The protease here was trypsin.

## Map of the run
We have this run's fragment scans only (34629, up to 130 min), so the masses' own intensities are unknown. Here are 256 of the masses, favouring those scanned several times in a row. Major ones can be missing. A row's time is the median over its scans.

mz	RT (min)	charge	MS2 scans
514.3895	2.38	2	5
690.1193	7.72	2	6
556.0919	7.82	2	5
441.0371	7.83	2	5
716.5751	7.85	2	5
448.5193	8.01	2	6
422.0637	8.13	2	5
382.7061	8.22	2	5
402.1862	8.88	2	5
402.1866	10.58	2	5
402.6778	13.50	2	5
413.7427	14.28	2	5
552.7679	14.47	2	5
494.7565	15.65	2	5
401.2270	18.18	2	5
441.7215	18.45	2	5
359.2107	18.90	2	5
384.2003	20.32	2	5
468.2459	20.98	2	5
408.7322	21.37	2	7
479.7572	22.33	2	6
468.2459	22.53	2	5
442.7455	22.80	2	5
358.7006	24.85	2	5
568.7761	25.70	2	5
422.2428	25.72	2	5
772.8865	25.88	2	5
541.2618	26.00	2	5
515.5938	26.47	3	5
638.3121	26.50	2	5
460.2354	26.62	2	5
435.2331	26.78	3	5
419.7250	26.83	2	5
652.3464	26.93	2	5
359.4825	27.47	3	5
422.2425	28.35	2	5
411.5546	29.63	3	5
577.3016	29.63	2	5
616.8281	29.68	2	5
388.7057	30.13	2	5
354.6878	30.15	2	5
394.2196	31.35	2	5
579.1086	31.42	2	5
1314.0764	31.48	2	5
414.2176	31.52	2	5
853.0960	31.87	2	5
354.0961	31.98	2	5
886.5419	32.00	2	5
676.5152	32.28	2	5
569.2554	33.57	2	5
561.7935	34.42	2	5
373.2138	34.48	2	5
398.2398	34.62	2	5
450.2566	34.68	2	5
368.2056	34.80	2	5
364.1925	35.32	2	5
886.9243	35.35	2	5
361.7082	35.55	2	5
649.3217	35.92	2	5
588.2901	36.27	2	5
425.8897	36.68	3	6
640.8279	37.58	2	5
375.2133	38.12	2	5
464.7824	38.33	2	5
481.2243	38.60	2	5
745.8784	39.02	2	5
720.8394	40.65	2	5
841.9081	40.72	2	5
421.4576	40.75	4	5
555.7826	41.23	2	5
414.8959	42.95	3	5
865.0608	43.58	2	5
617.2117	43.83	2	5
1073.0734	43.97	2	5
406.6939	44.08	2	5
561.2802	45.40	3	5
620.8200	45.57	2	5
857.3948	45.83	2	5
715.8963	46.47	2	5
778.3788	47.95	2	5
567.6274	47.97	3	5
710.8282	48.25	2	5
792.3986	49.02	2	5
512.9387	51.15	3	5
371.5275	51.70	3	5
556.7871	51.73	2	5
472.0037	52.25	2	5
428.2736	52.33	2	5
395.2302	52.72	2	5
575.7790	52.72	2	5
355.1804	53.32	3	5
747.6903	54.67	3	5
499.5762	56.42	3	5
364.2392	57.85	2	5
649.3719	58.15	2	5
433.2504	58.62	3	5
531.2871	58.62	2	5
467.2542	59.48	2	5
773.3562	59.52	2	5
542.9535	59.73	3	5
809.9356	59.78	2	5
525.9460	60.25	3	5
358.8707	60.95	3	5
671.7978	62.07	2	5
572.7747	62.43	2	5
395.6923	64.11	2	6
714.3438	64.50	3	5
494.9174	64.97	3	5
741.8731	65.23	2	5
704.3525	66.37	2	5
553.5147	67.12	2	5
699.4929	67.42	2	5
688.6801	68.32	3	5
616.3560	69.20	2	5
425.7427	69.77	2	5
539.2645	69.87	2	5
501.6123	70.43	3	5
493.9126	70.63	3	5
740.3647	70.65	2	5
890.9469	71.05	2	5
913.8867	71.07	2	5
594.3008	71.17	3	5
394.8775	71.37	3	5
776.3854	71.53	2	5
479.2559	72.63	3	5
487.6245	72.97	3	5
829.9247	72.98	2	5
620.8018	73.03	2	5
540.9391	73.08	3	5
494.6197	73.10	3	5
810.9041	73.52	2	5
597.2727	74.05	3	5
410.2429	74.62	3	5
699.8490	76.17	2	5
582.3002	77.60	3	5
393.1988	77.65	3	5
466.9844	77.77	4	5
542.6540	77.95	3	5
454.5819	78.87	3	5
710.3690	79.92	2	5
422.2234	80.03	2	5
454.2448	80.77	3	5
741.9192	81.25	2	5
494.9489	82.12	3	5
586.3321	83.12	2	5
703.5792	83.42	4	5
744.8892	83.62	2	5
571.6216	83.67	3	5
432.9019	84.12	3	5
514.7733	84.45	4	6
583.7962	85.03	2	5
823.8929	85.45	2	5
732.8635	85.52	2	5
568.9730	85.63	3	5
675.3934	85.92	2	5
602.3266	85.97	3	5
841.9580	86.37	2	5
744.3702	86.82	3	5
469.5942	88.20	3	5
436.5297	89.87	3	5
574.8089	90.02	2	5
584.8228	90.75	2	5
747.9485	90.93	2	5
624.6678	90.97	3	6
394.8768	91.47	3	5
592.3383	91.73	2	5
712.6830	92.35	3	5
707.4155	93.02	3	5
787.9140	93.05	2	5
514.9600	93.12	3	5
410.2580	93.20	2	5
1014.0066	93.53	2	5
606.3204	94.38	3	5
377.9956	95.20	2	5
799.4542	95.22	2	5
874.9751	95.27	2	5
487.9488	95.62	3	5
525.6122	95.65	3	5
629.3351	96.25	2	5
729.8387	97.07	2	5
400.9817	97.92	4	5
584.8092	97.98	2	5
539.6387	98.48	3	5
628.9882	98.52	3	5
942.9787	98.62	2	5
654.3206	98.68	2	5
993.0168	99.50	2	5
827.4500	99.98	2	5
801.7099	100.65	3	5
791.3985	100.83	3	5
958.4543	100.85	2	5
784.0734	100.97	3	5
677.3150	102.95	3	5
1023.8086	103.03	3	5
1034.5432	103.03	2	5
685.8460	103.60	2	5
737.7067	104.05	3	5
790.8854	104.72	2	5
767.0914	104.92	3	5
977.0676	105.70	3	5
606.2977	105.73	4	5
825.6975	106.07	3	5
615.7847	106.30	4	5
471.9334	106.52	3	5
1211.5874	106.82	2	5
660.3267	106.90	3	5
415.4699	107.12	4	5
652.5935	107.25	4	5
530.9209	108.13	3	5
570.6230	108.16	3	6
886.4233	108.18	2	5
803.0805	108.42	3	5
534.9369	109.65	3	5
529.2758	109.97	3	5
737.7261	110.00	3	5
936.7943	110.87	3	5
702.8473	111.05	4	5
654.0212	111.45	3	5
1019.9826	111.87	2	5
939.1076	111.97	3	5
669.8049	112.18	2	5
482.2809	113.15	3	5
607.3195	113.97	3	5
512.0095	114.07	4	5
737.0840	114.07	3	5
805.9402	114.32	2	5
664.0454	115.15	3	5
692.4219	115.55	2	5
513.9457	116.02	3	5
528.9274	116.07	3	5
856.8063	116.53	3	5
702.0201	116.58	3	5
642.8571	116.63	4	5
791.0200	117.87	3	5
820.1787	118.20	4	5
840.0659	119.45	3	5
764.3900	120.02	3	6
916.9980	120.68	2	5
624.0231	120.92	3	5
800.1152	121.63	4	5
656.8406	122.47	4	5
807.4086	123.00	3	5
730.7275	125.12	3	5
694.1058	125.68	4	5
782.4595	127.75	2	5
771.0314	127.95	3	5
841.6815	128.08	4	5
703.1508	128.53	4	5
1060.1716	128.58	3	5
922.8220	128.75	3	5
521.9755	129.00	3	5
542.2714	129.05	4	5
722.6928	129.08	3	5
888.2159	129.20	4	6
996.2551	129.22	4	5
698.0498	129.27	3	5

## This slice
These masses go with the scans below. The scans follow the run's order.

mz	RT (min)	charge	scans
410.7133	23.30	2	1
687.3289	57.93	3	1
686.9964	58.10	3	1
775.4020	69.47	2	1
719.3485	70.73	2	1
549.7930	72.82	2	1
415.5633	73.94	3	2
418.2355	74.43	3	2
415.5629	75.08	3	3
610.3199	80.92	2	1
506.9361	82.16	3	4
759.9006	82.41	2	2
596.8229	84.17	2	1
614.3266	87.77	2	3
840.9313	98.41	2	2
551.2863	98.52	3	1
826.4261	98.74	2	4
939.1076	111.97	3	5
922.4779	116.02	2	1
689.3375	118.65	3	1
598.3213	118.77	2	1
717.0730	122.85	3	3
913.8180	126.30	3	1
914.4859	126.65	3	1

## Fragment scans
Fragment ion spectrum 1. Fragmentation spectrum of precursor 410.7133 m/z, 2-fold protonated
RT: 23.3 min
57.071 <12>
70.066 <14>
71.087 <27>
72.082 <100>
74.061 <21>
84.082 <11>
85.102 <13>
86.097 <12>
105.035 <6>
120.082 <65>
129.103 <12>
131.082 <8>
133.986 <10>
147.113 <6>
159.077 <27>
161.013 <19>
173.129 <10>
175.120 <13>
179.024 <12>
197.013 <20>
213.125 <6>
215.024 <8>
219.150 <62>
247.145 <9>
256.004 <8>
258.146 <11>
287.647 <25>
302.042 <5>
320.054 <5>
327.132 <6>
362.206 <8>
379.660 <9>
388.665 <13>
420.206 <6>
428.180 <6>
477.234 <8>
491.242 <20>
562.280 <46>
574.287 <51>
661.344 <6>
Peptide call: FVPDNTK [0.95]
Annotated peaks:
| m/z | ion |
|---|---|
| 147.11 | y(1) |
| 362.21 | y(3) |
| 477.23 | y(4) |
| 574.29 | y(5) |
| 287.65 | y(5)(2+) |
| 247.15 | b(2) |
| 129.10 | y(1)-18 |
| 219.15 | a(2) |
| 327.13 | internal PDN |
| 428.18 | internal PDNT |
| 70.07 | immonium P |
| 72.08 | immonium V |
| 74.06 | immonium T |
| 84.08 | immonium K-17 |
| 120.08 | immonium F |

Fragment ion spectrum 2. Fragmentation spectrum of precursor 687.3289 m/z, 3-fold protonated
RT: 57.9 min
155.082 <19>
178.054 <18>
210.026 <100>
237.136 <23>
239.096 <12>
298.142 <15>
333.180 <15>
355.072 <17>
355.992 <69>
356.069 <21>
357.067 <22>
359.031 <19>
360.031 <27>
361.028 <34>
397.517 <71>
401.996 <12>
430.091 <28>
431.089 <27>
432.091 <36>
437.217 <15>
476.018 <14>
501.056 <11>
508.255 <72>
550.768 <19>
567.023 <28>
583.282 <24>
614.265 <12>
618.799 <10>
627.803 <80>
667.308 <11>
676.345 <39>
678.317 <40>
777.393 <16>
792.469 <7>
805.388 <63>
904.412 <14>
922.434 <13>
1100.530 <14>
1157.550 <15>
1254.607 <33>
Peptide call: HVAEAPAEPGPVNEQAEKDA picked at isotope +1 [0.90]
Annotated peaks:
| m/z | ion |
|---|---|
| 333.18 | y(3) |
| 904.41 | y(8) |
| 1100.53 | y(10) |
| 550.77 | y(10)(2+) |
| 1157.55 | y(11) |
| 1254.61 | y(12) |
| 627.80 | y(12)(2+) |
| 237.14 | b(2) |
| 437.22 | b(4) |
| 508.26 | b(5) |
| 676.35 | b(7) |
| 805.39 | b(8) |
| 618.80 | y(12)-18(2+) |
| 777.39 | a(8) |
| 298.14 | internal EAP |

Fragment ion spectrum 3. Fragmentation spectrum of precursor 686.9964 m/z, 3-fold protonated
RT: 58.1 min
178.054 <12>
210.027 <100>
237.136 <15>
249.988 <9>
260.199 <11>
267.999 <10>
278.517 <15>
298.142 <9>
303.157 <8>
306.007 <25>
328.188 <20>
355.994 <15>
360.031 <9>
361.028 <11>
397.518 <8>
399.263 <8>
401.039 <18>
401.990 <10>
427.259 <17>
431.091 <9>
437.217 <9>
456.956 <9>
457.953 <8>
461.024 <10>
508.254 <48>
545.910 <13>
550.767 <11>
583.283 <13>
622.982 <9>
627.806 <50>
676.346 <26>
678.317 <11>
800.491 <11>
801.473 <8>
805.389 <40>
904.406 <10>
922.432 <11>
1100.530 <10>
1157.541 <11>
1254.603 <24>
Peptide call: HVAEAPAEPGPVNEQAEKDA [0.90]
Annotated peaks:
| m/z | ion |
|---|---|
| 904.41 | y(8) |
| 1100.53 | y(10) |
| 550.77 | y(10)(2+) |
| 1157.54 | y(11) |
| 1254.60 | y(12) |
| 627.81 | y(12)(2+) |
| 237.14 | b(2) |
| 437.22 | b(4) |
| 508.25 | b(5) |
| 303.16 | b(6)(2+) |
| 676.35 | b(7) |
| 805.39 | b(8) |
| 298.14 | internal EAP |

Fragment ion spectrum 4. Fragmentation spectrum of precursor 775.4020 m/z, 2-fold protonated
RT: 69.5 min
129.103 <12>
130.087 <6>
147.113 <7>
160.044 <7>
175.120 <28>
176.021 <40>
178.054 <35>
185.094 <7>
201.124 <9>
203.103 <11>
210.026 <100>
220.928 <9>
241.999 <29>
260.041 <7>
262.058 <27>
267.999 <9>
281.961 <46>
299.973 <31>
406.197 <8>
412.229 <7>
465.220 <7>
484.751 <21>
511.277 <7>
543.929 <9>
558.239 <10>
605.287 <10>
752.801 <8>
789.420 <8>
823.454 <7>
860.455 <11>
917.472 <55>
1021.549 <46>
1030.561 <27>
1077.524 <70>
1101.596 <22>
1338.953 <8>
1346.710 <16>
Peptide call: TTSSAALGAALAQSGDK picked at isotope +1 [0.99]
Annotated peaks:
| m/z | ion |
|---|---|
| 147.11 | y(1) |
| 406.20 | y(4) |
| 605.29 | y(6) |
| 789.42 | y(8) |
| 860.46 | y(9) |
| 917.47 | y(10) |
| 1030.56 | y(11) |
| 1101.60 | y(12) |
| 1346.71 | y(15) |
| 203.10 | b(2) |
| 129.10 | y(1)-18 |
| 130.09 | y(1)-17 |
| 185.09 | b(2)-18 |

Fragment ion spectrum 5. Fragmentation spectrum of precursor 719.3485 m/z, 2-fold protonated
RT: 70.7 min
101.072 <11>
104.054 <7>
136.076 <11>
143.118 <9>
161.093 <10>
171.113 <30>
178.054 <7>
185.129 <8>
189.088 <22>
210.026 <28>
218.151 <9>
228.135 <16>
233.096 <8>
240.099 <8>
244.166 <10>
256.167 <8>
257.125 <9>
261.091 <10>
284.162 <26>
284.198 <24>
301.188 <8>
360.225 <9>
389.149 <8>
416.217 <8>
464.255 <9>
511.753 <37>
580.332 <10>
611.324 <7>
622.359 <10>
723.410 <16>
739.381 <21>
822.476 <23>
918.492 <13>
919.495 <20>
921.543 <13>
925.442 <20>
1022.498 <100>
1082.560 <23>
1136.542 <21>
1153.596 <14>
Peptide call: TSINPGEGAFYGPK [0.90]
Annotated peaks:
| m/z | ion |
|---|---|
| 244.17 | y(2) |
| 301.19 | y(3) |
| 464.26 | y(4) |
| 611.32 | y(5) |
| 739.38 | y(7) |
| 925.44 | y(9) |
| 1022.50 | y(10) |
| 511.75 | y(10)(2+) |
| 1136.54 | y(11) |
| 189.09 | b(2) |
| 416.22 | b(4) |
| 284.16 | b(3)-18 |
| 161.09 | a(2) |
| 228.14 | internal IN |
| 136.08 | immonium Y |

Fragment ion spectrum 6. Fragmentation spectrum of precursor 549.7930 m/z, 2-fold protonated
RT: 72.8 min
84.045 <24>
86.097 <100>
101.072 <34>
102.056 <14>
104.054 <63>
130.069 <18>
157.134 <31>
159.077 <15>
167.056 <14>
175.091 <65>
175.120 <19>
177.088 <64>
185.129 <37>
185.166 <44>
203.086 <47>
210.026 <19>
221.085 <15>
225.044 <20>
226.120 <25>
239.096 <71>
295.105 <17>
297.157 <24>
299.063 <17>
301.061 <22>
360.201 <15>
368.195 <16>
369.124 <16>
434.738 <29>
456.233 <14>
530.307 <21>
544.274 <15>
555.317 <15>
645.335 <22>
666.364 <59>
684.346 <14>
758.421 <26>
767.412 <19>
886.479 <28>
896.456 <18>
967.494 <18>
Peptide call: ALLEGAPQAASA [0.90]
Annotated peaks:
| m/z | ion |
|---|---|
| 177.09 | y(2) |
| 544.27 | y(6) |
| 185.13 | b(2) |
| 555.32 | b(6) |
| 159.08 | y(2)-18 |
| 896.46 | y(10)-18 |
| 157.13 | a(2) |
| 226.12 | internal GAP |
| 297.16 | internal APQ |
| 368.20 | internal APQA |
| 84.05 | immonium E-18 |
| 86.10 | immonium L/I |
| 101.07 | immonium Q |
| 102.06 | immonium E |
Apparently also in the isolation window: LVQLDGLGQR, 2+, precursor 549.82. Ions: y(1) 175.12, y(3) 360.20, y(5) 530.31, y(6) 645.34, y(8) 886.48

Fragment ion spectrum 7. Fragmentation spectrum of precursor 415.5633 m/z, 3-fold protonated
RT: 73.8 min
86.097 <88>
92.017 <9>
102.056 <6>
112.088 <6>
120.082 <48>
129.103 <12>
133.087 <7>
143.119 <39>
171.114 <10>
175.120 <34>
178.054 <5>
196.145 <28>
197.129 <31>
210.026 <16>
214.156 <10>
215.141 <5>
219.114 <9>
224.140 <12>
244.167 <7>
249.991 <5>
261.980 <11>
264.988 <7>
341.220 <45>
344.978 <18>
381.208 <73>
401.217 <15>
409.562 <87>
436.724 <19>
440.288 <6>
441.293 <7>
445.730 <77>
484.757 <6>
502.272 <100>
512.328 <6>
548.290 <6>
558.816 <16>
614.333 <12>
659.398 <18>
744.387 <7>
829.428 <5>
Peptide call: QLLEGRFPER [0.95]
Annotated peaks:
| m/z | ion |
|---|---|
| 175.12 | y(1) |
| 401.22 | y(3) |
| 548.29 | y(4) |
| 381.21 | y(6)(2+) |
| 445.73 | y(7)(2+) |
| 502.27 | y(8)(2+) |
| 558.82 | y(9)(2+) |
| 744.39 | y(6)-17 |
| 436.72 | y(7)-18(2+) |
| 224.14 | b(2)-18 |
| 214.16 | a(2) |
| 409.56 | precursor-18(3+) |
| 86.10 | immonium L/I |
| 102.06 | immonium E |
| 112.09 | immonium R-17 |
| 120.08 | immonium F |

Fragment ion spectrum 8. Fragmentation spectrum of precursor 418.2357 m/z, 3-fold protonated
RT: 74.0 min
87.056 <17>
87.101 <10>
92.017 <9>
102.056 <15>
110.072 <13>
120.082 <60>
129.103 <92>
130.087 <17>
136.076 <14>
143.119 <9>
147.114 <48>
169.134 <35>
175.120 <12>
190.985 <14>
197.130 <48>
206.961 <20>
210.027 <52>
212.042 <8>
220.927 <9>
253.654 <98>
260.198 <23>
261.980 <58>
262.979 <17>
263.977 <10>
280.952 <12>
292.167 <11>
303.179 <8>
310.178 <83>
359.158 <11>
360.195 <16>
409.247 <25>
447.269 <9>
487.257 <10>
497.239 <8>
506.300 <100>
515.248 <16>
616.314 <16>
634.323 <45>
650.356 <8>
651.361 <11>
Peptide call: FKAETGIPVYK [0.99]
Annotated peaks:
| m/z | ion |
|---|---|
| 147.11 | y(1) |
| 310.18 | y(2) |
| 409.25 | y(3) |
| 506.30 | y(4) |
| 253.65 | y(4)(2+) |
| 634.32 | b(6) |
| 129.10 | y(1)-18 |
| 130.09 | y(1)-17 |
| 292.17 | y(2)-18 |
| 616.31 | b(6)-18 |
| 169.13 | internal PV-28 |
| 197.13 | internal PV |
| 359.16 | internal AETG |
| 360.20 | internal PVY |
| 102.06 | immonium E |
| 120.08 | immonium F |
| 136.08 | immonium Y |

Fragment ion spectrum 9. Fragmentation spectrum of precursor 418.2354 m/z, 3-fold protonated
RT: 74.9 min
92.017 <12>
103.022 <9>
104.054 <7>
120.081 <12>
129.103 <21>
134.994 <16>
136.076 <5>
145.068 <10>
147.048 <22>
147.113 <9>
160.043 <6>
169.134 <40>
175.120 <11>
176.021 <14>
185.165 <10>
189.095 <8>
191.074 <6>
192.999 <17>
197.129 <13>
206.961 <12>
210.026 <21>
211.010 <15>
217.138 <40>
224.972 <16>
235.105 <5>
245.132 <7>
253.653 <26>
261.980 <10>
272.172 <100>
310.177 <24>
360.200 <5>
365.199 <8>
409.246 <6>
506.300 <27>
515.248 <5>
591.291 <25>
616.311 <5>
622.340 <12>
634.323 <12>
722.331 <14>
The same precursor as scan 8. Shared peaks include scan 8's b(6), y(1), y(2), y(3), y(4) and y(4)(2+).
Peptide call: FKAETGIPVYK [0.99]
Annotated peaks:
| m/z | ion |
|---|---|
| 147.11 | y(1) |
| 310.18 | y(2) |
| 409.25 | y(3) |
| 506.30 | y(4) |
| 253.65 | y(4)(2+) |
| 634.32 | b(6) |
| 129.10 | y(1)-18 |
| 616.31 | b(6)-18 |
| 365.20 | b(7)-18(2+) |
| 120.08 | immonium F |
| 136.08 | immonium Y |

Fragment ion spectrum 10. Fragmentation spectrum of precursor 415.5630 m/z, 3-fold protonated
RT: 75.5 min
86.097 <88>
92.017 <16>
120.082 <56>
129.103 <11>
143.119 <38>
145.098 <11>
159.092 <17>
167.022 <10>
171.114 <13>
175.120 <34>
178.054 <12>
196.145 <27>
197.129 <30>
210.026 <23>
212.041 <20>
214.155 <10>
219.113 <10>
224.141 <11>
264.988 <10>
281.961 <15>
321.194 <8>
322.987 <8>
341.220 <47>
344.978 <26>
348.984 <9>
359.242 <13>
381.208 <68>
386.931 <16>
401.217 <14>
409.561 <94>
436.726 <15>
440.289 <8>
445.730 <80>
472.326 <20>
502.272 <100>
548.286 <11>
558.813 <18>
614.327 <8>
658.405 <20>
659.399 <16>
Same precursor as scan 7, but 2 min later. Recurring here: scan 7's y(1), y(3), y(4), y(6)(2+), y(7)(2+), y(8)(2+) and y(9)(2+).
Peptide call: QLLEGRFPER [0.95]
Annotated peaks:
| m/z | ion |
|---|---|
| 175.12 | y(1) |
| 401.22 | y(3) |
| 548.29 | y(4) |
| 381.21 | y(6)(2+) |
| 445.73 | y(7)(2+) |
| 502.27 | y(8)(2+) |
| 558.81 | y(9)(2+) |
| 436.73 | y(7)-18(2+) |
| 224.14 | b(2)-18 |
| 214.16 | a(2) |
| 409.56 | precursor-18(3+) |
| 86.10 | immonium L/I |
| 120.08 | immonium F |

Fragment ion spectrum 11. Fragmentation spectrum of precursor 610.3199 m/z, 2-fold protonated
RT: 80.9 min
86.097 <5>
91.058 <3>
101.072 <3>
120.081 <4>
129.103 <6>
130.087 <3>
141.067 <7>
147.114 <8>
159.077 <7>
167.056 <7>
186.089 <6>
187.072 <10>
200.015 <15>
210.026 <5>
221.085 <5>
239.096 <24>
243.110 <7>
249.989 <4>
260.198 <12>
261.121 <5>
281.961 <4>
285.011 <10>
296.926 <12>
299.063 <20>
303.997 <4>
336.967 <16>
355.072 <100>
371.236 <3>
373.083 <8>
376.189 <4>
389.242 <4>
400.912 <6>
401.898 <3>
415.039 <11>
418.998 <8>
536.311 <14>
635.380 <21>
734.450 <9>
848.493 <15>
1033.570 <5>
Peptide call: ADGQNVVFELK [0.99]
Annotated peaks:
| m/z | ion |
|---|---|
| 147.11 | y(1) |
| 260.20 | y(2) |
| 389.24 | y(3) |
| 536.31 | y(4) |
| 635.38 | y(5) |
| 734.45 | y(6) |
| 848.49 | y(7) |
| 1033.57 | y(9) |
| 187.07 | b(2) |
| 129.10 | y(1)-18 |
| 130.09 | y(1)-17 |
| 371.24 | y(3)-18 |
| 159.08 | a(2) |
| 376.19 | internal VFE |
| 86.10 | immonium L/I |
| 101.07 | immonium Q |
| 120.08 | immonium F |

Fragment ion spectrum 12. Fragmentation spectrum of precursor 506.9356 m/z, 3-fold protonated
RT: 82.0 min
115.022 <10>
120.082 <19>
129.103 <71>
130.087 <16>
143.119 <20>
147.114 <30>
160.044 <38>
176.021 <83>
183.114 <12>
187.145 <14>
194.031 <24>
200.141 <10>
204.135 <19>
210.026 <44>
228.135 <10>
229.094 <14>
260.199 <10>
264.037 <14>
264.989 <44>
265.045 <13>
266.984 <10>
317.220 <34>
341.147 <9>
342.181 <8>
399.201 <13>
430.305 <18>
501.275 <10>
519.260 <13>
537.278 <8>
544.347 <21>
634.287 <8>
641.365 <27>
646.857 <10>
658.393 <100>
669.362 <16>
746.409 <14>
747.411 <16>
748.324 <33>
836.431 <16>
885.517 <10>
Peptide call: NDKFEGGINNLGLK [0.99]
Annotated peaks:
| m/z | ion |
|---|---|
| 147.11 | y(1) |
| 260.20 | y(2) |
| 317.22 | y(3) |
| 430.31 | y(4) |
| 544.35 | y(5) |
| 658.39 | y(6) |
| 885.52 | y(9) |
| 634.29 | b(5) |
| 748.32 | b(7) |
| 129.10 | y(1)-18 |
| 130.09 | y(1)-17 |
| 641.37 | y(6)-17 |
| 341.15 | b(3)-17 |
| 228.14 | internal GGI |
| 342.18 | internal INN |
| 399.20 | internal GINN |
| 120.08 | immonium F |

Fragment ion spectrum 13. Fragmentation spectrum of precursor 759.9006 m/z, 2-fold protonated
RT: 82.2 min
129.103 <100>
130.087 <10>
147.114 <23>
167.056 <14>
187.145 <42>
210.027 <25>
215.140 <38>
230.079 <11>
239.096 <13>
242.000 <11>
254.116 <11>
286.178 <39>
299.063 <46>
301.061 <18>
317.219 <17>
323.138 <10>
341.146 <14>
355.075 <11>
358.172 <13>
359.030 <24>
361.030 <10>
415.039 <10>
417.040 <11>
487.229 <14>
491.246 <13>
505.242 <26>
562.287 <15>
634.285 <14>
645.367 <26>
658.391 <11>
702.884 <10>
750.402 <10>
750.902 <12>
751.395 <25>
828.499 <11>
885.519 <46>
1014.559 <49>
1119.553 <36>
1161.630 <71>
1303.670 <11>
Same neutral mass as scan 12, at another charge and at about the same time. Recurring here: that scan's b(5), y(1), y(3), y(6) and y(9).
Peptide call: NDKFEGGINNLGLK [0.99]
Annotated peaks:
| m/z | ion |
|---|---|
| 147.11 | y(1) |
| 317.22 | y(3) |
| 658.39 | y(6) |
| 828.50 | y(8) |
| 885.52 | y(9) |
| 1014.56 | y(10) |
| 1161.63 | y(11) |
| 645.37 | y(12)(2+) |
| 702.88 | y(13)(2+) |
| 230.08 | b(2) |
| 358.17 | b(3) |
| 505.24 | b(4) |
| 634.29 | b(5) |
| 129.10 | y(1)-18 |
| 130.09 | y(1)-17 |
| 341.15 | b(3)-17 |
| 487.23 | b(4)-18 |
| 750.90 | precursor-18(2+) |
| 751.40 | precursor-17(2+) |
Apparently also in the isolation window: TIAIGMQQIATGDAK, 2+, precursor 759.40. Ions: b(2) 215.14, b(3) 286.18, y(5) 491.25, y(6) 562.29, y(11) 1119.55, y(13) 1303.67

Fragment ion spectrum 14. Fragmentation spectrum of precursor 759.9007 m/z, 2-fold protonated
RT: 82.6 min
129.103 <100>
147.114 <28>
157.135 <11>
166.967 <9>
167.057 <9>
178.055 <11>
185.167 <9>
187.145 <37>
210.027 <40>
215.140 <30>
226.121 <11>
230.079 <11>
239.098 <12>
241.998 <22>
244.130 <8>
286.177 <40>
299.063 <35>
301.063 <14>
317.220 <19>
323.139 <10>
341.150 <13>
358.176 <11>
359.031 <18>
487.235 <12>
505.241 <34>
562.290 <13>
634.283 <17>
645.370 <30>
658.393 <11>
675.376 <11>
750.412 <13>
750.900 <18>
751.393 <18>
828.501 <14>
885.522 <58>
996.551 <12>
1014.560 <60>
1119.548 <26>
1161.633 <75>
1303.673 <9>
Same precursor as scan 13 and at about the same time. Shared peaks include that scan's y(1), y(3), y(6), y(8), y(9), y(10), y(11) and y(12)(2+).
Peptide call: NDKFEGGINNLGLK [0.99]
Annotated peaks:
| m/z | ion |
|---|---|
| 147.11 | y(1) |
| 317.22 | y(3) |
| 658.39 | y(6) |
| 828.50 | y(8) |
| 885.52 | y(9) |
| 1014.56 | y(10) |
| 1161.63 | y(11) |
| 645.37 | y(12)(2+) |
| 230.08 | b(2) |
| 358.18 | b(3) |
| 505.24 | b(4) |
| 634.28 | b(5) |
| 129.10 | y(1)-18 |
| 996.55 | y(10)-18 |
| 341.15 | b(3)-17 |
| 487.24 | b(4)-18 |
| 750.90 | precursor-18(2+) |
| 751.39 | precursor-17(2+) |
| 244.13 | internal DK |

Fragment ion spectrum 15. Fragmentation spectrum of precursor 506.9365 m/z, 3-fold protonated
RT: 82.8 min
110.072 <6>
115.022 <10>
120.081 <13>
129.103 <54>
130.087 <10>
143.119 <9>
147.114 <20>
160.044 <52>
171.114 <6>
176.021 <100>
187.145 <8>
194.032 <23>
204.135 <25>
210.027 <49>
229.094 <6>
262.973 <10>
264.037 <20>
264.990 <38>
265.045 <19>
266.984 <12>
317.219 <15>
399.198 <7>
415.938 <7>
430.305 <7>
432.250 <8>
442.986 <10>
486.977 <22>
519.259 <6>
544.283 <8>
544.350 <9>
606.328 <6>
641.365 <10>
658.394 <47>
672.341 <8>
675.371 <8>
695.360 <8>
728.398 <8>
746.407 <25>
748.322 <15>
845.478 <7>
Same neutral mass as scan 14, in a different charge state and at about the same time. Shared peaks include scan 14's y(1), y(3) and y(6).
Peptide call: NDKFEGGINNLGLK [0.90]
Annotated peaks:
| m/z | ion |
|---|---|
| 147.11 | y(1) |
| 317.22 | y(3) |
| 430.31 | y(4) |
| 544.35 | y(5) |
| 658.39 | y(6) |
| 748.32 | b(7) |
| 129.10 | y(1)-18 |
| 130.09 | y(1)-17 |
| 641.37 | y(6)-17 |
| 399.20 | internal GINN |
| 120.08 | immonium F |

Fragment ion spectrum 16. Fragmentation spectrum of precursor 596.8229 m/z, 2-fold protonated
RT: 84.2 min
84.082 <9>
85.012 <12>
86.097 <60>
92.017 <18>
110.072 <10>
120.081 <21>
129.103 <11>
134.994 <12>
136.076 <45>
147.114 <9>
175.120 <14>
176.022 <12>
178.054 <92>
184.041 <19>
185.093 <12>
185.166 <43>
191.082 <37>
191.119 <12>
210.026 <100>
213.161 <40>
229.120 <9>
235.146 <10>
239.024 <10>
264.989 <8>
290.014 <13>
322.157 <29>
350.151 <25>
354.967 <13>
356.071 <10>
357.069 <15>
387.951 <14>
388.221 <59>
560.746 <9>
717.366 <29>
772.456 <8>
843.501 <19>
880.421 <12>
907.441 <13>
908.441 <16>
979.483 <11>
Peptide call: YWAATLVPSGK [0.90]
Annotated peaks:
| m/z | ion |
|---|---|
| 147.11 | y(1) |
| 388.22 | y(4) |
| 772.46 | y(8) |
| 843.50 | y(9) |
| 350.15 | b(2) |
| 129.10 | y(1)-18 |
| 235.15 | y(5)-18(2+) |
| 322.16 | a(2) |
| 84.08 | immonium K-17 |
| 86.10 | immonium L/I |
| 136.08 | immonium Y |

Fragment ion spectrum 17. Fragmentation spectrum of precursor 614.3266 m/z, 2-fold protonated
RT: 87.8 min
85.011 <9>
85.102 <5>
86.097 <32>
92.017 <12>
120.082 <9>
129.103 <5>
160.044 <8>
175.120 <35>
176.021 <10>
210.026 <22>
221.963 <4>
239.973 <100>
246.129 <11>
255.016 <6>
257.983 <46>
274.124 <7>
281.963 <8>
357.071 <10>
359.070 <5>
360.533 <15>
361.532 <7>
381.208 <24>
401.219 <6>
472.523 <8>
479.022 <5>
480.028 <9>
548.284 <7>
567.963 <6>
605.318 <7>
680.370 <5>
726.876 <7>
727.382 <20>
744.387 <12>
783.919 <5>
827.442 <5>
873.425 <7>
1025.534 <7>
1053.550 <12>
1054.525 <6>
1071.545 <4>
Against scan 10, the neutral mass is about 17.03 Da lighter. The peaks in common include that scan's y(1), y(3), y(4) and y(6)(2+).
Peptide call: (pyro)-QLLEGRFPER [0.85]; else anything else [0.15]
Annotated peaks:
| m/z | ion |
|---|---|
| 175.12 | y(1) |
| 401.22 | y(3) |
| 548.28 | y(4) |
| 381.21 | y(6)(2+) |
| 680.37 | b(6) |
| 827.44 | b(7) |
| 1053.55 | b(9) |
| 744.39 | y(6)-17 |
| 873.43 | y(7)-17 |
| 605.32 | precursor-18(2+) |
| 86.10 | immonium L/I |
| 120.08 | immonium F |

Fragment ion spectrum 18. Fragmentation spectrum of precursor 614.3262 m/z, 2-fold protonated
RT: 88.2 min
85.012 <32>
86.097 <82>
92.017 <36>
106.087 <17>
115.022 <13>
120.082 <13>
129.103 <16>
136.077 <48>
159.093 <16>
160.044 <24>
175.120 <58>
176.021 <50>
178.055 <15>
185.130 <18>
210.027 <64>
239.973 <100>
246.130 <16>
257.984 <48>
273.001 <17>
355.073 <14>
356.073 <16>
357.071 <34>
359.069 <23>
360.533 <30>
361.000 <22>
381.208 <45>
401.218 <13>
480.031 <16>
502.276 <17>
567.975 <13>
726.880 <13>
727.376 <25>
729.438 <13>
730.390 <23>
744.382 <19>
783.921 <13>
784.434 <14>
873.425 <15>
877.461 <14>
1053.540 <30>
The same precursor as scan 17 and at about the same time. Recurring here: scan 17's b(9), y(1), y(3) and y(6)(2+).
Peptide call: (pyro)-QLLEGRFPER [0.85]; else anything else [0.15]
Annotated peaks:
| m/z | ion |
|---|---|
| 175.12 | y(1) |
| 401.22 | y(3) |
| 381.21 | y(6)(2+) |
| 502.28 | y(8)(2+) |
| 1053.54 | b(9) |
| 744.38 | y(6)-17 |
| 873.43 | y(7)-17 |
| 86.10 | immonium L/I |
| 120.08 | immonium F |

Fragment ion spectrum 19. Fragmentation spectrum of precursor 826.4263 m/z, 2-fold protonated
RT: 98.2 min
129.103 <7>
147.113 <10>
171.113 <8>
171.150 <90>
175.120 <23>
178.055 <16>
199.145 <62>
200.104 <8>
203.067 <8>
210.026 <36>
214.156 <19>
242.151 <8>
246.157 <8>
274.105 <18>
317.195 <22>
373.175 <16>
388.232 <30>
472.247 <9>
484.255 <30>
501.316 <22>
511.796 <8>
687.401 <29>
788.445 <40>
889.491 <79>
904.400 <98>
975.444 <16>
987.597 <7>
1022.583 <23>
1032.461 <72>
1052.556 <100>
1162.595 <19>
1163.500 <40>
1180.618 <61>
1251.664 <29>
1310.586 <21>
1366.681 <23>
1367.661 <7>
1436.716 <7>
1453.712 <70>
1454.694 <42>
Peptide call: VVSDAQYTTWLAAAR [0.99]
Annotated peaks:
| m/z | ion |
|---|---|
| 175.12 | y(1) |
| 246.16 | y(2) |
| 317.20 | y(3) |
| 388.23 | y(4) |
| 501.32 | y(5) |
| 687.40 | y(6) |
| 788.45 | y(7) |
| 889.49 | y(8) |
| 1052.56 | y(9) |
| 1180.62 | y(10) |
| 1251.66 | y(11) |
| 1366.68 | y(12) |
| 1453.71 | y(13) |
| 199.15 | b(2) |
| 472.25 | b(5) |
| 171.15 | a(2) |
| 200.10 | internal AQ |
| 203.07 | internal SD |
| 274.11 | internal SDA |
| 373.18 | internal VSDA |
Apparently also in the isolation window: GLATFMGAPYC(cam)PPDR, 2+, precursor 826.88. Ions: b(2) 171.11, b(3) 242.15, y(4) 484.26, y(7) 904.40, y(8) 975.44, y(9) 1032.46, y(10) 1163.50

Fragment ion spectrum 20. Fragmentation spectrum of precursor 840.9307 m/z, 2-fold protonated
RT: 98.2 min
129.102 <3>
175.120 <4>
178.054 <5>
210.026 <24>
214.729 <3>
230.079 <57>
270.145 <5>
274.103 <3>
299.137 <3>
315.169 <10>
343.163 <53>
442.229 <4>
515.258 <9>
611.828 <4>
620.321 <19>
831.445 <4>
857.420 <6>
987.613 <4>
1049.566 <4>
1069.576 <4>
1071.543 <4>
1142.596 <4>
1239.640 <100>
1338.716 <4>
Peptide call: DNIVPATINLDNPER [0.99]
Annotated peaks:
| m/z | ion |
|---|---|
| 175.12 | y(1) |
| 515.26 | y(4) |
| 857.42 | y(7) |
| 1071.54 | y(9) |
| 1142.60 | y(10) |
| 1239.64 | y(11) |
| 620.32 | y(11)(2+) |
| 1338.72 | y(12) |
| 230.08 | b(2) |
| 343.16 | b(3) |
| 442.23 | b(4) |
| 315.17 | a(3) |
| 270.15 | internal PAT |

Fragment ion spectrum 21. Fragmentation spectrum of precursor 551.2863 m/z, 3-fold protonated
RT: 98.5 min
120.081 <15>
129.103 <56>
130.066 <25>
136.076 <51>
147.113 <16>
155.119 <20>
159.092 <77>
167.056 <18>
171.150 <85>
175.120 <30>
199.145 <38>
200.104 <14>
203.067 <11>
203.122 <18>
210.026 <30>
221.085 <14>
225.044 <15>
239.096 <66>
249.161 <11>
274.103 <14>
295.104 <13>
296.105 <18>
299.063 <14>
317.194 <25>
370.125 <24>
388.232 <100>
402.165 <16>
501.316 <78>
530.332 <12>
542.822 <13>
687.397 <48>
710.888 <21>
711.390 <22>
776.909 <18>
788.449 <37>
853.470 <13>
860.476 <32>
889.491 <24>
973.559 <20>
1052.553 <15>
The same neutral mass as scan 19, at another charge and at about the same time. Recurring here: scan 19's y(1), y(3), y(4), y(5), y(6), y(7), y(8) and y(9).
Peptide call: VVSDAQYTTWLAAAR [0.99]
Annotated peaks:
| m/z | ion |
|---|---|
| 175.12 | y(1) |
| 317.19 | y(3) |
| 388.23 | y(4) |
| 501.32 | y(5) |
| 687.40 | y(6) |
| 788.45 | y(7) |
| 889.49 | y(8) |
| 1052.55 | y(9) |
| 199.15 | b(2) |
| 171.15 | a(2) |
| 200.10 | internal AQ |
| 203.07 | internal SD |
| 274.10 | internal SDA |
| 402.17 | internal SDAQ |
| 136.08 | immonium Y |
| 159.09 | immonium W |

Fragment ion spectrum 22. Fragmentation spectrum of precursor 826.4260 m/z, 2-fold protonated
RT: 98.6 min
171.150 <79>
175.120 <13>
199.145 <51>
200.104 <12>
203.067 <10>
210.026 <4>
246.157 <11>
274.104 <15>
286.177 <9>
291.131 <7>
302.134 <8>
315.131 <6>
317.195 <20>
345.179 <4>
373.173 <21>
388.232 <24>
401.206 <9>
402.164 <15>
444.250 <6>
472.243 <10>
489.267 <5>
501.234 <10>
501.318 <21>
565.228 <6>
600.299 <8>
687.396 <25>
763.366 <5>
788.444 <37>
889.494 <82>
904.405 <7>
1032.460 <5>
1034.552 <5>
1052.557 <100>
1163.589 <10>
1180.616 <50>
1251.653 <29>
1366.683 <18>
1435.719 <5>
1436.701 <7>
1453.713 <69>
Same neutral mass as scan 21, at another charge and at about the same time. Shared peaks include scan 21's y(1), y(3), y(4), y(5), y(6), y(7), y(8) and y(9).
Peptide call: VVSDAQYTTWLAAAR [0.99]
Annotated peaks:
| m/z | ion |
|---|---|
| 175.12 | y(1) |
| 246.16 | y(2) |
| 317.20 | y(3) |
| 388.23 | y(4) |
| 501.32 | y(5) |
| 687.40 | y(6) |
| 788.44 | y(7) |
| 889.49 | y(8) |
| 1052.56 | y(9) |
| 1180.62 | y(10) |
| 1251.65 | y(11) |
| 1366.68 | y(12) |
| 1453.71 | y(13) |
| 199.15 | b(2) |
| 286.18 | b(3) |
| 401.21 | b(4) |
| 472.24 | b(5) |
| 600.30 | b(6) |
| 763.37 | b(7) |
| 1034.55 | y(9)-18 |
| 1163.59 | y(10)-17 |
| 171.15 | a(2) |
| 444.25 | a(5) |
| 200.10 | internal AQ |
| 203.07 | internal SD |
| 274.10 | internal SDA |
| 302.13 | internal VSD |
| 315.13 | internal DAQ |
| 373.17 | internal VSDA |
| 402.16 | internal SDAQ |

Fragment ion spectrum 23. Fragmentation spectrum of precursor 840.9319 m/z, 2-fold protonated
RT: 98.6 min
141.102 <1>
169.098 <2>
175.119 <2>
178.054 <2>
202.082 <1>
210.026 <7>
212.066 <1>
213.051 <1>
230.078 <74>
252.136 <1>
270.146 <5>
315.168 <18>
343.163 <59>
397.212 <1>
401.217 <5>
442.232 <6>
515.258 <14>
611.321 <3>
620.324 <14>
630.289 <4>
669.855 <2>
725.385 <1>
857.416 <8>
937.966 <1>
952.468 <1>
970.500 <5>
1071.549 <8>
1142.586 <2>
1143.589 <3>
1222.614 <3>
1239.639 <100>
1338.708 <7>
The same precursor as scan 20 and at about the same time. The peaks in common include that scan's y(1), y(4), y(7), y(9), y(10), y(11), y(11)(2+) and y(12).
Peptide call: DNIVPATINLDNPER [0.99]
Annotated peaks:
| m/z | ion |
|---|---|
| 175.12 | y(1) |
| 401.22 | y(3) |
| 515.26 | y(4) |
| 630.29 | y(5) |
| 857.42 | y(7) |
| 970.50 | y(8) |
| 1071.55 | y(9) |
| 1142.59 | y(10) |
| 1239.64 | y(11) |
| 620.32 | y(11)(2+) |
| 1338.71 | y(12) |
| 669.86 | y(12)(2+) |
| 230.08 | b(2) |
| 343.16 | b(3) |
| 442.23 | b(4) |
| 1222.61 | y(11)-17 |
| 611.32 | y(11)-18(2+) |
| 212.07 | b(2)-18 |
| 213.05 | b(2)-17 |
| 202.08 | a(2) |
| 315.17 | a(3) |
| 141.10 | internal PA-28 |
| 169.10 | internal PA |
| 252.14 | internal PAT-18 |
| 270.15 | internal PAT |

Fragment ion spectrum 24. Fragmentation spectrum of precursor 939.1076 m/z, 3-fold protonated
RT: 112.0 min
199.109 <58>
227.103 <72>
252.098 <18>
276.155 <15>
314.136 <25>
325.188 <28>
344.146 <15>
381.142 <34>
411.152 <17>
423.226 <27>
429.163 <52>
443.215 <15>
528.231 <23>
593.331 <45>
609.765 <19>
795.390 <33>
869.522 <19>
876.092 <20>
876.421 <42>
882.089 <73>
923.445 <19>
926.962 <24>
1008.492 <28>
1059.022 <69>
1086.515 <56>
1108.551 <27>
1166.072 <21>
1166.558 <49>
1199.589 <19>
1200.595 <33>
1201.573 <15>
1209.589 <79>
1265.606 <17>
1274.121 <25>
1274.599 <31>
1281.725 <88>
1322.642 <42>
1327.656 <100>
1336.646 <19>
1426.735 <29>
Peptide call: GNPESDVTYTTSHVGALYQSDGLFEK [0.99]
Annotated peaks:
| m/z | ion |
|---|---|
| 276.16 | y(2) |
| 423.23 | y(3) |
| 593.33 | y(5) |
| 795.39 | y(7) |
| 923.45 | y(8) |
| 1086.52 | y(9) |
| 1199.59 | y(10) |
| 1327.66 | y(12) |
| 1426.74 | y(13) |
| 876.42 | y(16)(2+) |
| 926.96 | y(17)(2+) |
| 1008.49 | y(18)(2+) |
| 1059.02 | y(19)(2+) |
| 1108.55 | y(20)(2+) |
| 1166.07 | y(21)(2+) |
| 1209.59 | y(22)(2+) |
| 1274.12 | y(23)(2+) |
| 1322.64 | y(24)(2+) |
| 882.09 | y(24)(3+) |
| 1200.60 | y(22)-18(2+) |
| 1265.61 | y(23)-17(2+) |
| 252.10 | b(3)-17 |
| 381.14 | b(4)-17 |
| 199.11 | internal PE-28 |
| 227.10 | internal PE |
| 314.14 | internal PES |
| 429.16 | internal PESD |
| 528.23 | internal PESDV |

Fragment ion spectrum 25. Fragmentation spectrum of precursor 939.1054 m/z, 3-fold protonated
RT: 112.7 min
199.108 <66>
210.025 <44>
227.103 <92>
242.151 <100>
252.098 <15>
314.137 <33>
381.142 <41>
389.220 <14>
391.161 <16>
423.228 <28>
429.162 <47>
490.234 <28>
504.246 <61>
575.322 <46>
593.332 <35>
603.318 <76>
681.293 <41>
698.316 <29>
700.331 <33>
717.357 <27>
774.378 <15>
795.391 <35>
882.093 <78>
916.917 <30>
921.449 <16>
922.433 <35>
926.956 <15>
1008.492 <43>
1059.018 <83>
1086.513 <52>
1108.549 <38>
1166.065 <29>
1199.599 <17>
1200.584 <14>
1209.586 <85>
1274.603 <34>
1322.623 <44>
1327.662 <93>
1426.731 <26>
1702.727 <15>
The same precursor as scan 24. Recurring here: scan 24's y(17)(2+), y(18)(2+), y(19)(2+), y(20)(2+), y(21)(2+), y(22)(2+), y(24)(2+) and y(24)(3+).
Peptide call: GNPESDVTYTTSHVGALYQSDGLFEK [0.99]
Annotated peaks:
| m/z | ion |
|---|---|
| 423.23 | y(3) |
| 593.33 | y(5) |
| 795.39 | y(7) |
| 1086.51 | y(9) |
| 1199.60 | y(10) |
| 1327.66 | y(12) |
| 1426.73 | y(13) |
| 926.96 | y(17)(2+) |
| 1008.49 | y(18)(2+) |
| 1059.02 | y(19)(2+) |
| 1108.55 | y(20)(2+) |
| 1166.07 | y(21)(2+) |
| 1209.59 | y(22)(2+) |
| 1322.62 | y(24)(2+) |
| 882.09 | y(24)(3+) |
| 575.32 | y(5)-18 |
| 1200.58 | y(22)-18(2+) |
| 252.10 | b(3)-17 |
| 381.14 | b(4)-17 |
| 681.29 | b(7)-18 |
| 199.11 | internal PE-28 |
| 227.10 | internal PE |
| 242.15 | internal GAL |
| 314.14 | internal PES |
| 429.16 | internal PESD |

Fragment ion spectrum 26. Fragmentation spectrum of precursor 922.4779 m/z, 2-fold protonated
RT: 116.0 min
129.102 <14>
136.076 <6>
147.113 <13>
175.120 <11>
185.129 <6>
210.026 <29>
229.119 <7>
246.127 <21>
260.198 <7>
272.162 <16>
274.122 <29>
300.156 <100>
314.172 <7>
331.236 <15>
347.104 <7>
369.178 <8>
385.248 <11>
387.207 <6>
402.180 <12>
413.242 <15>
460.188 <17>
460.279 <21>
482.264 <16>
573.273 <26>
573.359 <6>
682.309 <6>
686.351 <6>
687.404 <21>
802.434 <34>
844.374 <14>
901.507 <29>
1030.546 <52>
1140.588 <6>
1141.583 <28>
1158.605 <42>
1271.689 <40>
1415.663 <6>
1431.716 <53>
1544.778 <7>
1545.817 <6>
Peptide call: ADIIC(cam)LQEVDNIEALK [0.99]
Annotated peaks:
| m/z | ion |
|---|---|
| 147.11 | y(1) |
| 260.20 | y(2) |
| 331.24 | y(3) |
| 460.28 | y(4) |
| 573.36 | y(5) |
| 687.40 | y(6) |
| 802.43 | y(7) |
| 901.51 | y(8) |
| 1030.55 | y(9) |
| 1158.61 | y(10) |
| 1271.69 | y(11) |
| 1431.72 | y(12) |
| 300.16 | b(3) |
| 413.24 | b(4) |
| 573.27 | b(5) |
| 686.35 | b(6) |
| 129.10 | y(1)-18 |
| 1140.59 | y(10)-18 |
| 1141.58 | y(10)-17 |
| 272.16 | a(3) |
| 385.25 | a(4) |
| 185.13 | internal AL |
| 229.12 | internal DI |
| 246.13 | internal IC(cam)-28 |
| 274.12 | internal IC(cam) |
| 314.17 | internal IEA |
| 387.21 | internal IIC(cam) |
| 402.18 | internal C(cam)LQ |

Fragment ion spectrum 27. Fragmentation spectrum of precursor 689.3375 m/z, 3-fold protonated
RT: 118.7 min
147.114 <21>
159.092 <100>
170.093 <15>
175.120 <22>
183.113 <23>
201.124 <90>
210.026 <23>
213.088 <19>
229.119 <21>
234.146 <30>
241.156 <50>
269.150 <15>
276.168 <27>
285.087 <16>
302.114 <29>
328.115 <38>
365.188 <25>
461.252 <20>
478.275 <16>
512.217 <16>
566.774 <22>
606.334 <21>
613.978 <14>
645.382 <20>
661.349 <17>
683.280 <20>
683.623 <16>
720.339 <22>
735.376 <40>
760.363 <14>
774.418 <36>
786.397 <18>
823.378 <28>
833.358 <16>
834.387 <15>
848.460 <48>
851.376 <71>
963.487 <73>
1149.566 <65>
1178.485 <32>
Peptide call: EYRVDGMPDDIEALWQK picked at isotope +1 [0.85]; else anything else [0.15]
Annotated peaks:
| m/z | ion |
|---|---|
| 147.11 | y(1) |
| 461.25 | y(3) |
| 645.38 | y(5) |
| 774.42 | y(6) |
| 720.34 | b(6) |
| 851.38 | b(7) |
| 1178.49 | b(10) |
| 833.36 | b(7)-18 |
| 823.38 | a(7) |
| 328.12 | internal PDD |
| 159.09 | immonium W |

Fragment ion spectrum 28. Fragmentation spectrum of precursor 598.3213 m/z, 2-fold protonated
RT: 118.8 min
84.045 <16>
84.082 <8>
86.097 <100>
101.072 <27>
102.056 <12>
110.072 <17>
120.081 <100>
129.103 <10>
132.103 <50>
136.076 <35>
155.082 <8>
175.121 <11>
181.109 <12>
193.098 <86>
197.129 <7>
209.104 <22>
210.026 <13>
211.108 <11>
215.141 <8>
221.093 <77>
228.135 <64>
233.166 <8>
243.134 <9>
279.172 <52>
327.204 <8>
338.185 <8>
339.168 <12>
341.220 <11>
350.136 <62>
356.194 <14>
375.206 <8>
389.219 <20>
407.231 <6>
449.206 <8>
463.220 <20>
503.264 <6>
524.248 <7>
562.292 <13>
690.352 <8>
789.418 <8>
Peptide call: GYEIVQVQFI [0.99]
Annotated peaks:
| m/z | ion |
|---|---|
| 132.10 | y(1) |
| 279.17 | y(2) |
| 407.23 | y(3) |
| 221.09 | b(2) |
| 350.14 | b(3) |
| 463.22 | b(4) |
| 562.29 | b(5) |
| 690.35 | b(6) |
| 789.42 | b(7) |
| 389.22 | y(3)-18 |
| 193.10 | a(2) |
| 215.14 | internal EI-28 |
| 228.14 | internal VQ |
| 243.13 | internal EI |
| 327.20 | internal VQV |
| 341.22 | internal IVQ |
| 356.19 | internal QVQ |
| 375.21 | internal VQF |
| 503.26 | internal QVQF |
| 84.05 | immonium E-18 |
| 86.10 | immonium L/I |
| 101.07 | immonium Q |
| 102.06 | immonium E |
| 120.08 | immonium F |
| 136.08 | immonium Y |

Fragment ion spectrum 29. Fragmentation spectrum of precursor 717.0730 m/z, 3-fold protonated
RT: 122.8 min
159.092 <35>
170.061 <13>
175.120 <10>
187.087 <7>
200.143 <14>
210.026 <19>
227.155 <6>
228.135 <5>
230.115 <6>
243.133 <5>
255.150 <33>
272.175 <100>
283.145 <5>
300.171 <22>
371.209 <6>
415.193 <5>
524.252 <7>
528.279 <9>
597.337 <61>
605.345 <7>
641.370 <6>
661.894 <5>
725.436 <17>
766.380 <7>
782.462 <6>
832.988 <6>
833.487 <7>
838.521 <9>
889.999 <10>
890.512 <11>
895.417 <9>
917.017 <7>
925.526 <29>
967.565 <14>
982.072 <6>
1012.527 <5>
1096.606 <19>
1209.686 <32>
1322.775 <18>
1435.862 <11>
Peptide call: WLANTQLILEELKPVEPR [0.99]
Annotated peaks:
| m/z | ion |
|---|---|
| 175.12 | y(1) |
| 272.18 | y(2) |
| 597.34 | y(5) |
| 725.44 | y(6) |
| 838.52 | y(7) |
| 967.57 | y(8) |
| 1096.61 | y(9) |
| 1209.69 | y(10) |
| 605.35 | y(10)(2+) |
| 1322.78 | y(11) |
| 661.89 | y(11)(2+) |
| 1435.86 | y(12) |
| 782.46 | y(13)(2+) |
| 832.99 | y(14)(2+) |
| 890.00 | y(15)(2+) |
| 925.53 | y(16)(2+) |
| 982.07 | y(17)(2+) |
| 300.17 | b(2) |
| 371.21 | b(3) |
| 255.15 | y(2)-17 |
| 917.02 | y(16)-17(2+) |
| 230.12 | internal TQ |
| 243.13 | internal LE |
| 415.19 | internal ANTQ |
| 159.09 | immonium W |
| 833.49 | y(14)(2+) 13C |

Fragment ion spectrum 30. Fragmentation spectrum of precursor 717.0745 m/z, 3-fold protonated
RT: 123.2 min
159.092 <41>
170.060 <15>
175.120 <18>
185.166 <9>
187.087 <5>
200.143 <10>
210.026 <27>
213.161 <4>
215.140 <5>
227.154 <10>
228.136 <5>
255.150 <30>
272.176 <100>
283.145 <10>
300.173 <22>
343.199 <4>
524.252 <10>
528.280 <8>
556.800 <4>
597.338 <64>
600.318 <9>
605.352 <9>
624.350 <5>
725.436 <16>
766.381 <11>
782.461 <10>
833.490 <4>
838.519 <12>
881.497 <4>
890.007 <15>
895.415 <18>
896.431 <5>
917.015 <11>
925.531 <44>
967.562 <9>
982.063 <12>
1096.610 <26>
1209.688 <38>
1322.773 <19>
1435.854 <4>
The same precursor as scan 29 and at about the same time. Shared peaks include scan 29's y(10), y(10)(2+), y(11), y(12), y(13)(2+), y(15)(2+), y(16)(2+) and y(17)(2+).
Peptide call: WLANTQLILEELKPVEPR [0.99]
Annotated peaks:
| m/z | ion |
|---|---|
| 175.12 | y(1) |
| 272.18 | y(2) |
| 597.34 | y(5) |
| 725.44 | y(6) |
| 838.52 | y(7) |
| 967.56 | y(8) |
| 1096.61 | y(9) |
| 1209.69 | y(10) |
| 605.35 | y(10)(2+) |
| 1322.77 | y(11) |
| 1435.85 | y(12) |
| 782.46 | y(13)(2+) |
| 890.01 | y(15)(2+) |
| 925.53 | y(16)(2+) |
| 982.06 | y(17)(2+) |
| 300.17 | b(2) |
| 255.15 | y(2)-17 |
| 881.50 | y(15)-17(2+) |
| 917.02 | y(16)-17(2+) |
| 343.20 | internal TQL |
| 159.09 | immonium W |

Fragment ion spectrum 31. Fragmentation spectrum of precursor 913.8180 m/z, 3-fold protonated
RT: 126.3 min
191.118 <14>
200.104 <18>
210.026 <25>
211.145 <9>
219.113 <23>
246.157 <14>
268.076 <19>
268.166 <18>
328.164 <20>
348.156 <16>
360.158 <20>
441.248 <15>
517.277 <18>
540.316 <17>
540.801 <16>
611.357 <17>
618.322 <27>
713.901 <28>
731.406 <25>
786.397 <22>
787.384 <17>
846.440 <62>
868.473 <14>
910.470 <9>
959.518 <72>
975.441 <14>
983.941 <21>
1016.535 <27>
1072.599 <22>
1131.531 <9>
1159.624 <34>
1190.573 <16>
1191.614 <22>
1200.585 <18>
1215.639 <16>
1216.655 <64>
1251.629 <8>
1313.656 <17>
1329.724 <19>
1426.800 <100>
Peptide call: GAAQIVAGEATAC(cam)LPLGSLIDLTAEAAR [0.99]
Annotated peaks:
| m/z | ion |
|---|---|
| 246.16 | y(2) |
| 517.28 | y(5) |
| 618.32 | y(6) |
| 731.41 | y(7) |
| 846.44 | y(8) |
| 959.52 | y(9) |
| 1072.60 | y(10) |
| 1159.62 | y(11) |
| 1216.66 | y(12) |
| 1329.72 | y(13) |
| 1426.80 | y(14) |
| 713.90 | y(14)(2+) |
| 200.10 | b(3) |
| 328.16 | b(4) |
| 441.25 | b(5) |
| 540.32 | b(6) |
| 611.36 | b(7) |
| 1200.59 | b(13) |
| 1313.66 | b(14) |
| 211.15 | internal LP |
| 268.17 | internal PLG |

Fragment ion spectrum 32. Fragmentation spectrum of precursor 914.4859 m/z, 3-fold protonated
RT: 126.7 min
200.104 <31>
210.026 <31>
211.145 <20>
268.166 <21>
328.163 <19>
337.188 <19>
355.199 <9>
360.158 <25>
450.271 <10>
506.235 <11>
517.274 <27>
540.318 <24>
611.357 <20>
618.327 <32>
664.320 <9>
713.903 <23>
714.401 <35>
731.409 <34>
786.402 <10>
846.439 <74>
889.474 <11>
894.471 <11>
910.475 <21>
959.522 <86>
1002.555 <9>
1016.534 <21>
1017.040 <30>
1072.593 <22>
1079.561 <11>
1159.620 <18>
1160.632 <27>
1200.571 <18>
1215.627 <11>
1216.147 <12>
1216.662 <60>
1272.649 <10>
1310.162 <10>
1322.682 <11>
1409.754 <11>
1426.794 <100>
Peptide call: GAAQIVAGEATAC(cam)LPLGSLIDLTAEAAR picked at isotope +2 [0.99]
Annotated peaks:
| m/z | ion |
|---|---|
| 517.27 | y(5) |
| 618.33 | y(6) |
| 731.41 | y(7) |
| 846.44 | y(8) |
| 959.52 | y(9) |
| 1072.59 | y(10) |
| 1159.62 | y(11) |
| 1216.66 | y(12) |
| 1426.79 | y(14) |
| 713.90 | y(14)(2+) |
| 200.10 | b(3) |
| 328.16 | b(4) |
| 540.32 | b(6) |
| 611.36 | b(7) |
| 1200.57 | b(13) |
| 1409.75 | y(14)-17 |
| 211.15 | internal LP |
| 268.17 | internal PLG |
| 355.20 | internal PLGS |
| 714.40 | y(14)(2+) 13C |
| 1160.63 | y(11) 13C |

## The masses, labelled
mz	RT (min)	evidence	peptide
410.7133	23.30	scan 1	FVPDNTK
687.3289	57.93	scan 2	HVAEAPAEPGPVNEQAEKDA picked at isotope +1
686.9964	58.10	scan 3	HVAEAPAEPGPVNEQAEKDA
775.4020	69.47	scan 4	TTSSAALGAALAQSGDK picked at isotope +1
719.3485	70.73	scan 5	TSINPGEGAFYGPK
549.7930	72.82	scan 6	ALLEGAPQAASA
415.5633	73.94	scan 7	QLLEGRFPER
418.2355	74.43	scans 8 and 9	FKAETGIPVYK
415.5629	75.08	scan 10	QLLEGRFPER
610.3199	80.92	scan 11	ADGQNVVFELK
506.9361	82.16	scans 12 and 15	NDKFEGGINNLGLK
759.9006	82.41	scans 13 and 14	NDKFEGGINNLGLK
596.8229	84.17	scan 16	YWAATLVPSGK
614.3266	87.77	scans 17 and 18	(pyro)-QLLEGRFPER
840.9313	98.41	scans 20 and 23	DNIVPATINLDNPER
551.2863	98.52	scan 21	VVSDAQYTTWLAAAR
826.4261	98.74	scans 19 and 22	VVSDAQYTTWLAAAR
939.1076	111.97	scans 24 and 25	GNPESDVTYTTSHVGALYQSDGLFEK
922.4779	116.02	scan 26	ADIIC(cam)LQEVDNIEALK
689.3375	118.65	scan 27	EYRVDGMPDDIEALWQK picked at isotope +1
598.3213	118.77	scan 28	GYEIVQVQFI
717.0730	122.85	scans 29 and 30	WLANTQLILEELKPVEPR
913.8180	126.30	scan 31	GAAQIVAGEATAC(cam)LPLGSLIDLTAEAAR
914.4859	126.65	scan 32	GAAQIVAGEATAC(cam)LPLGSLIDLTAEAAR picked at isotope +2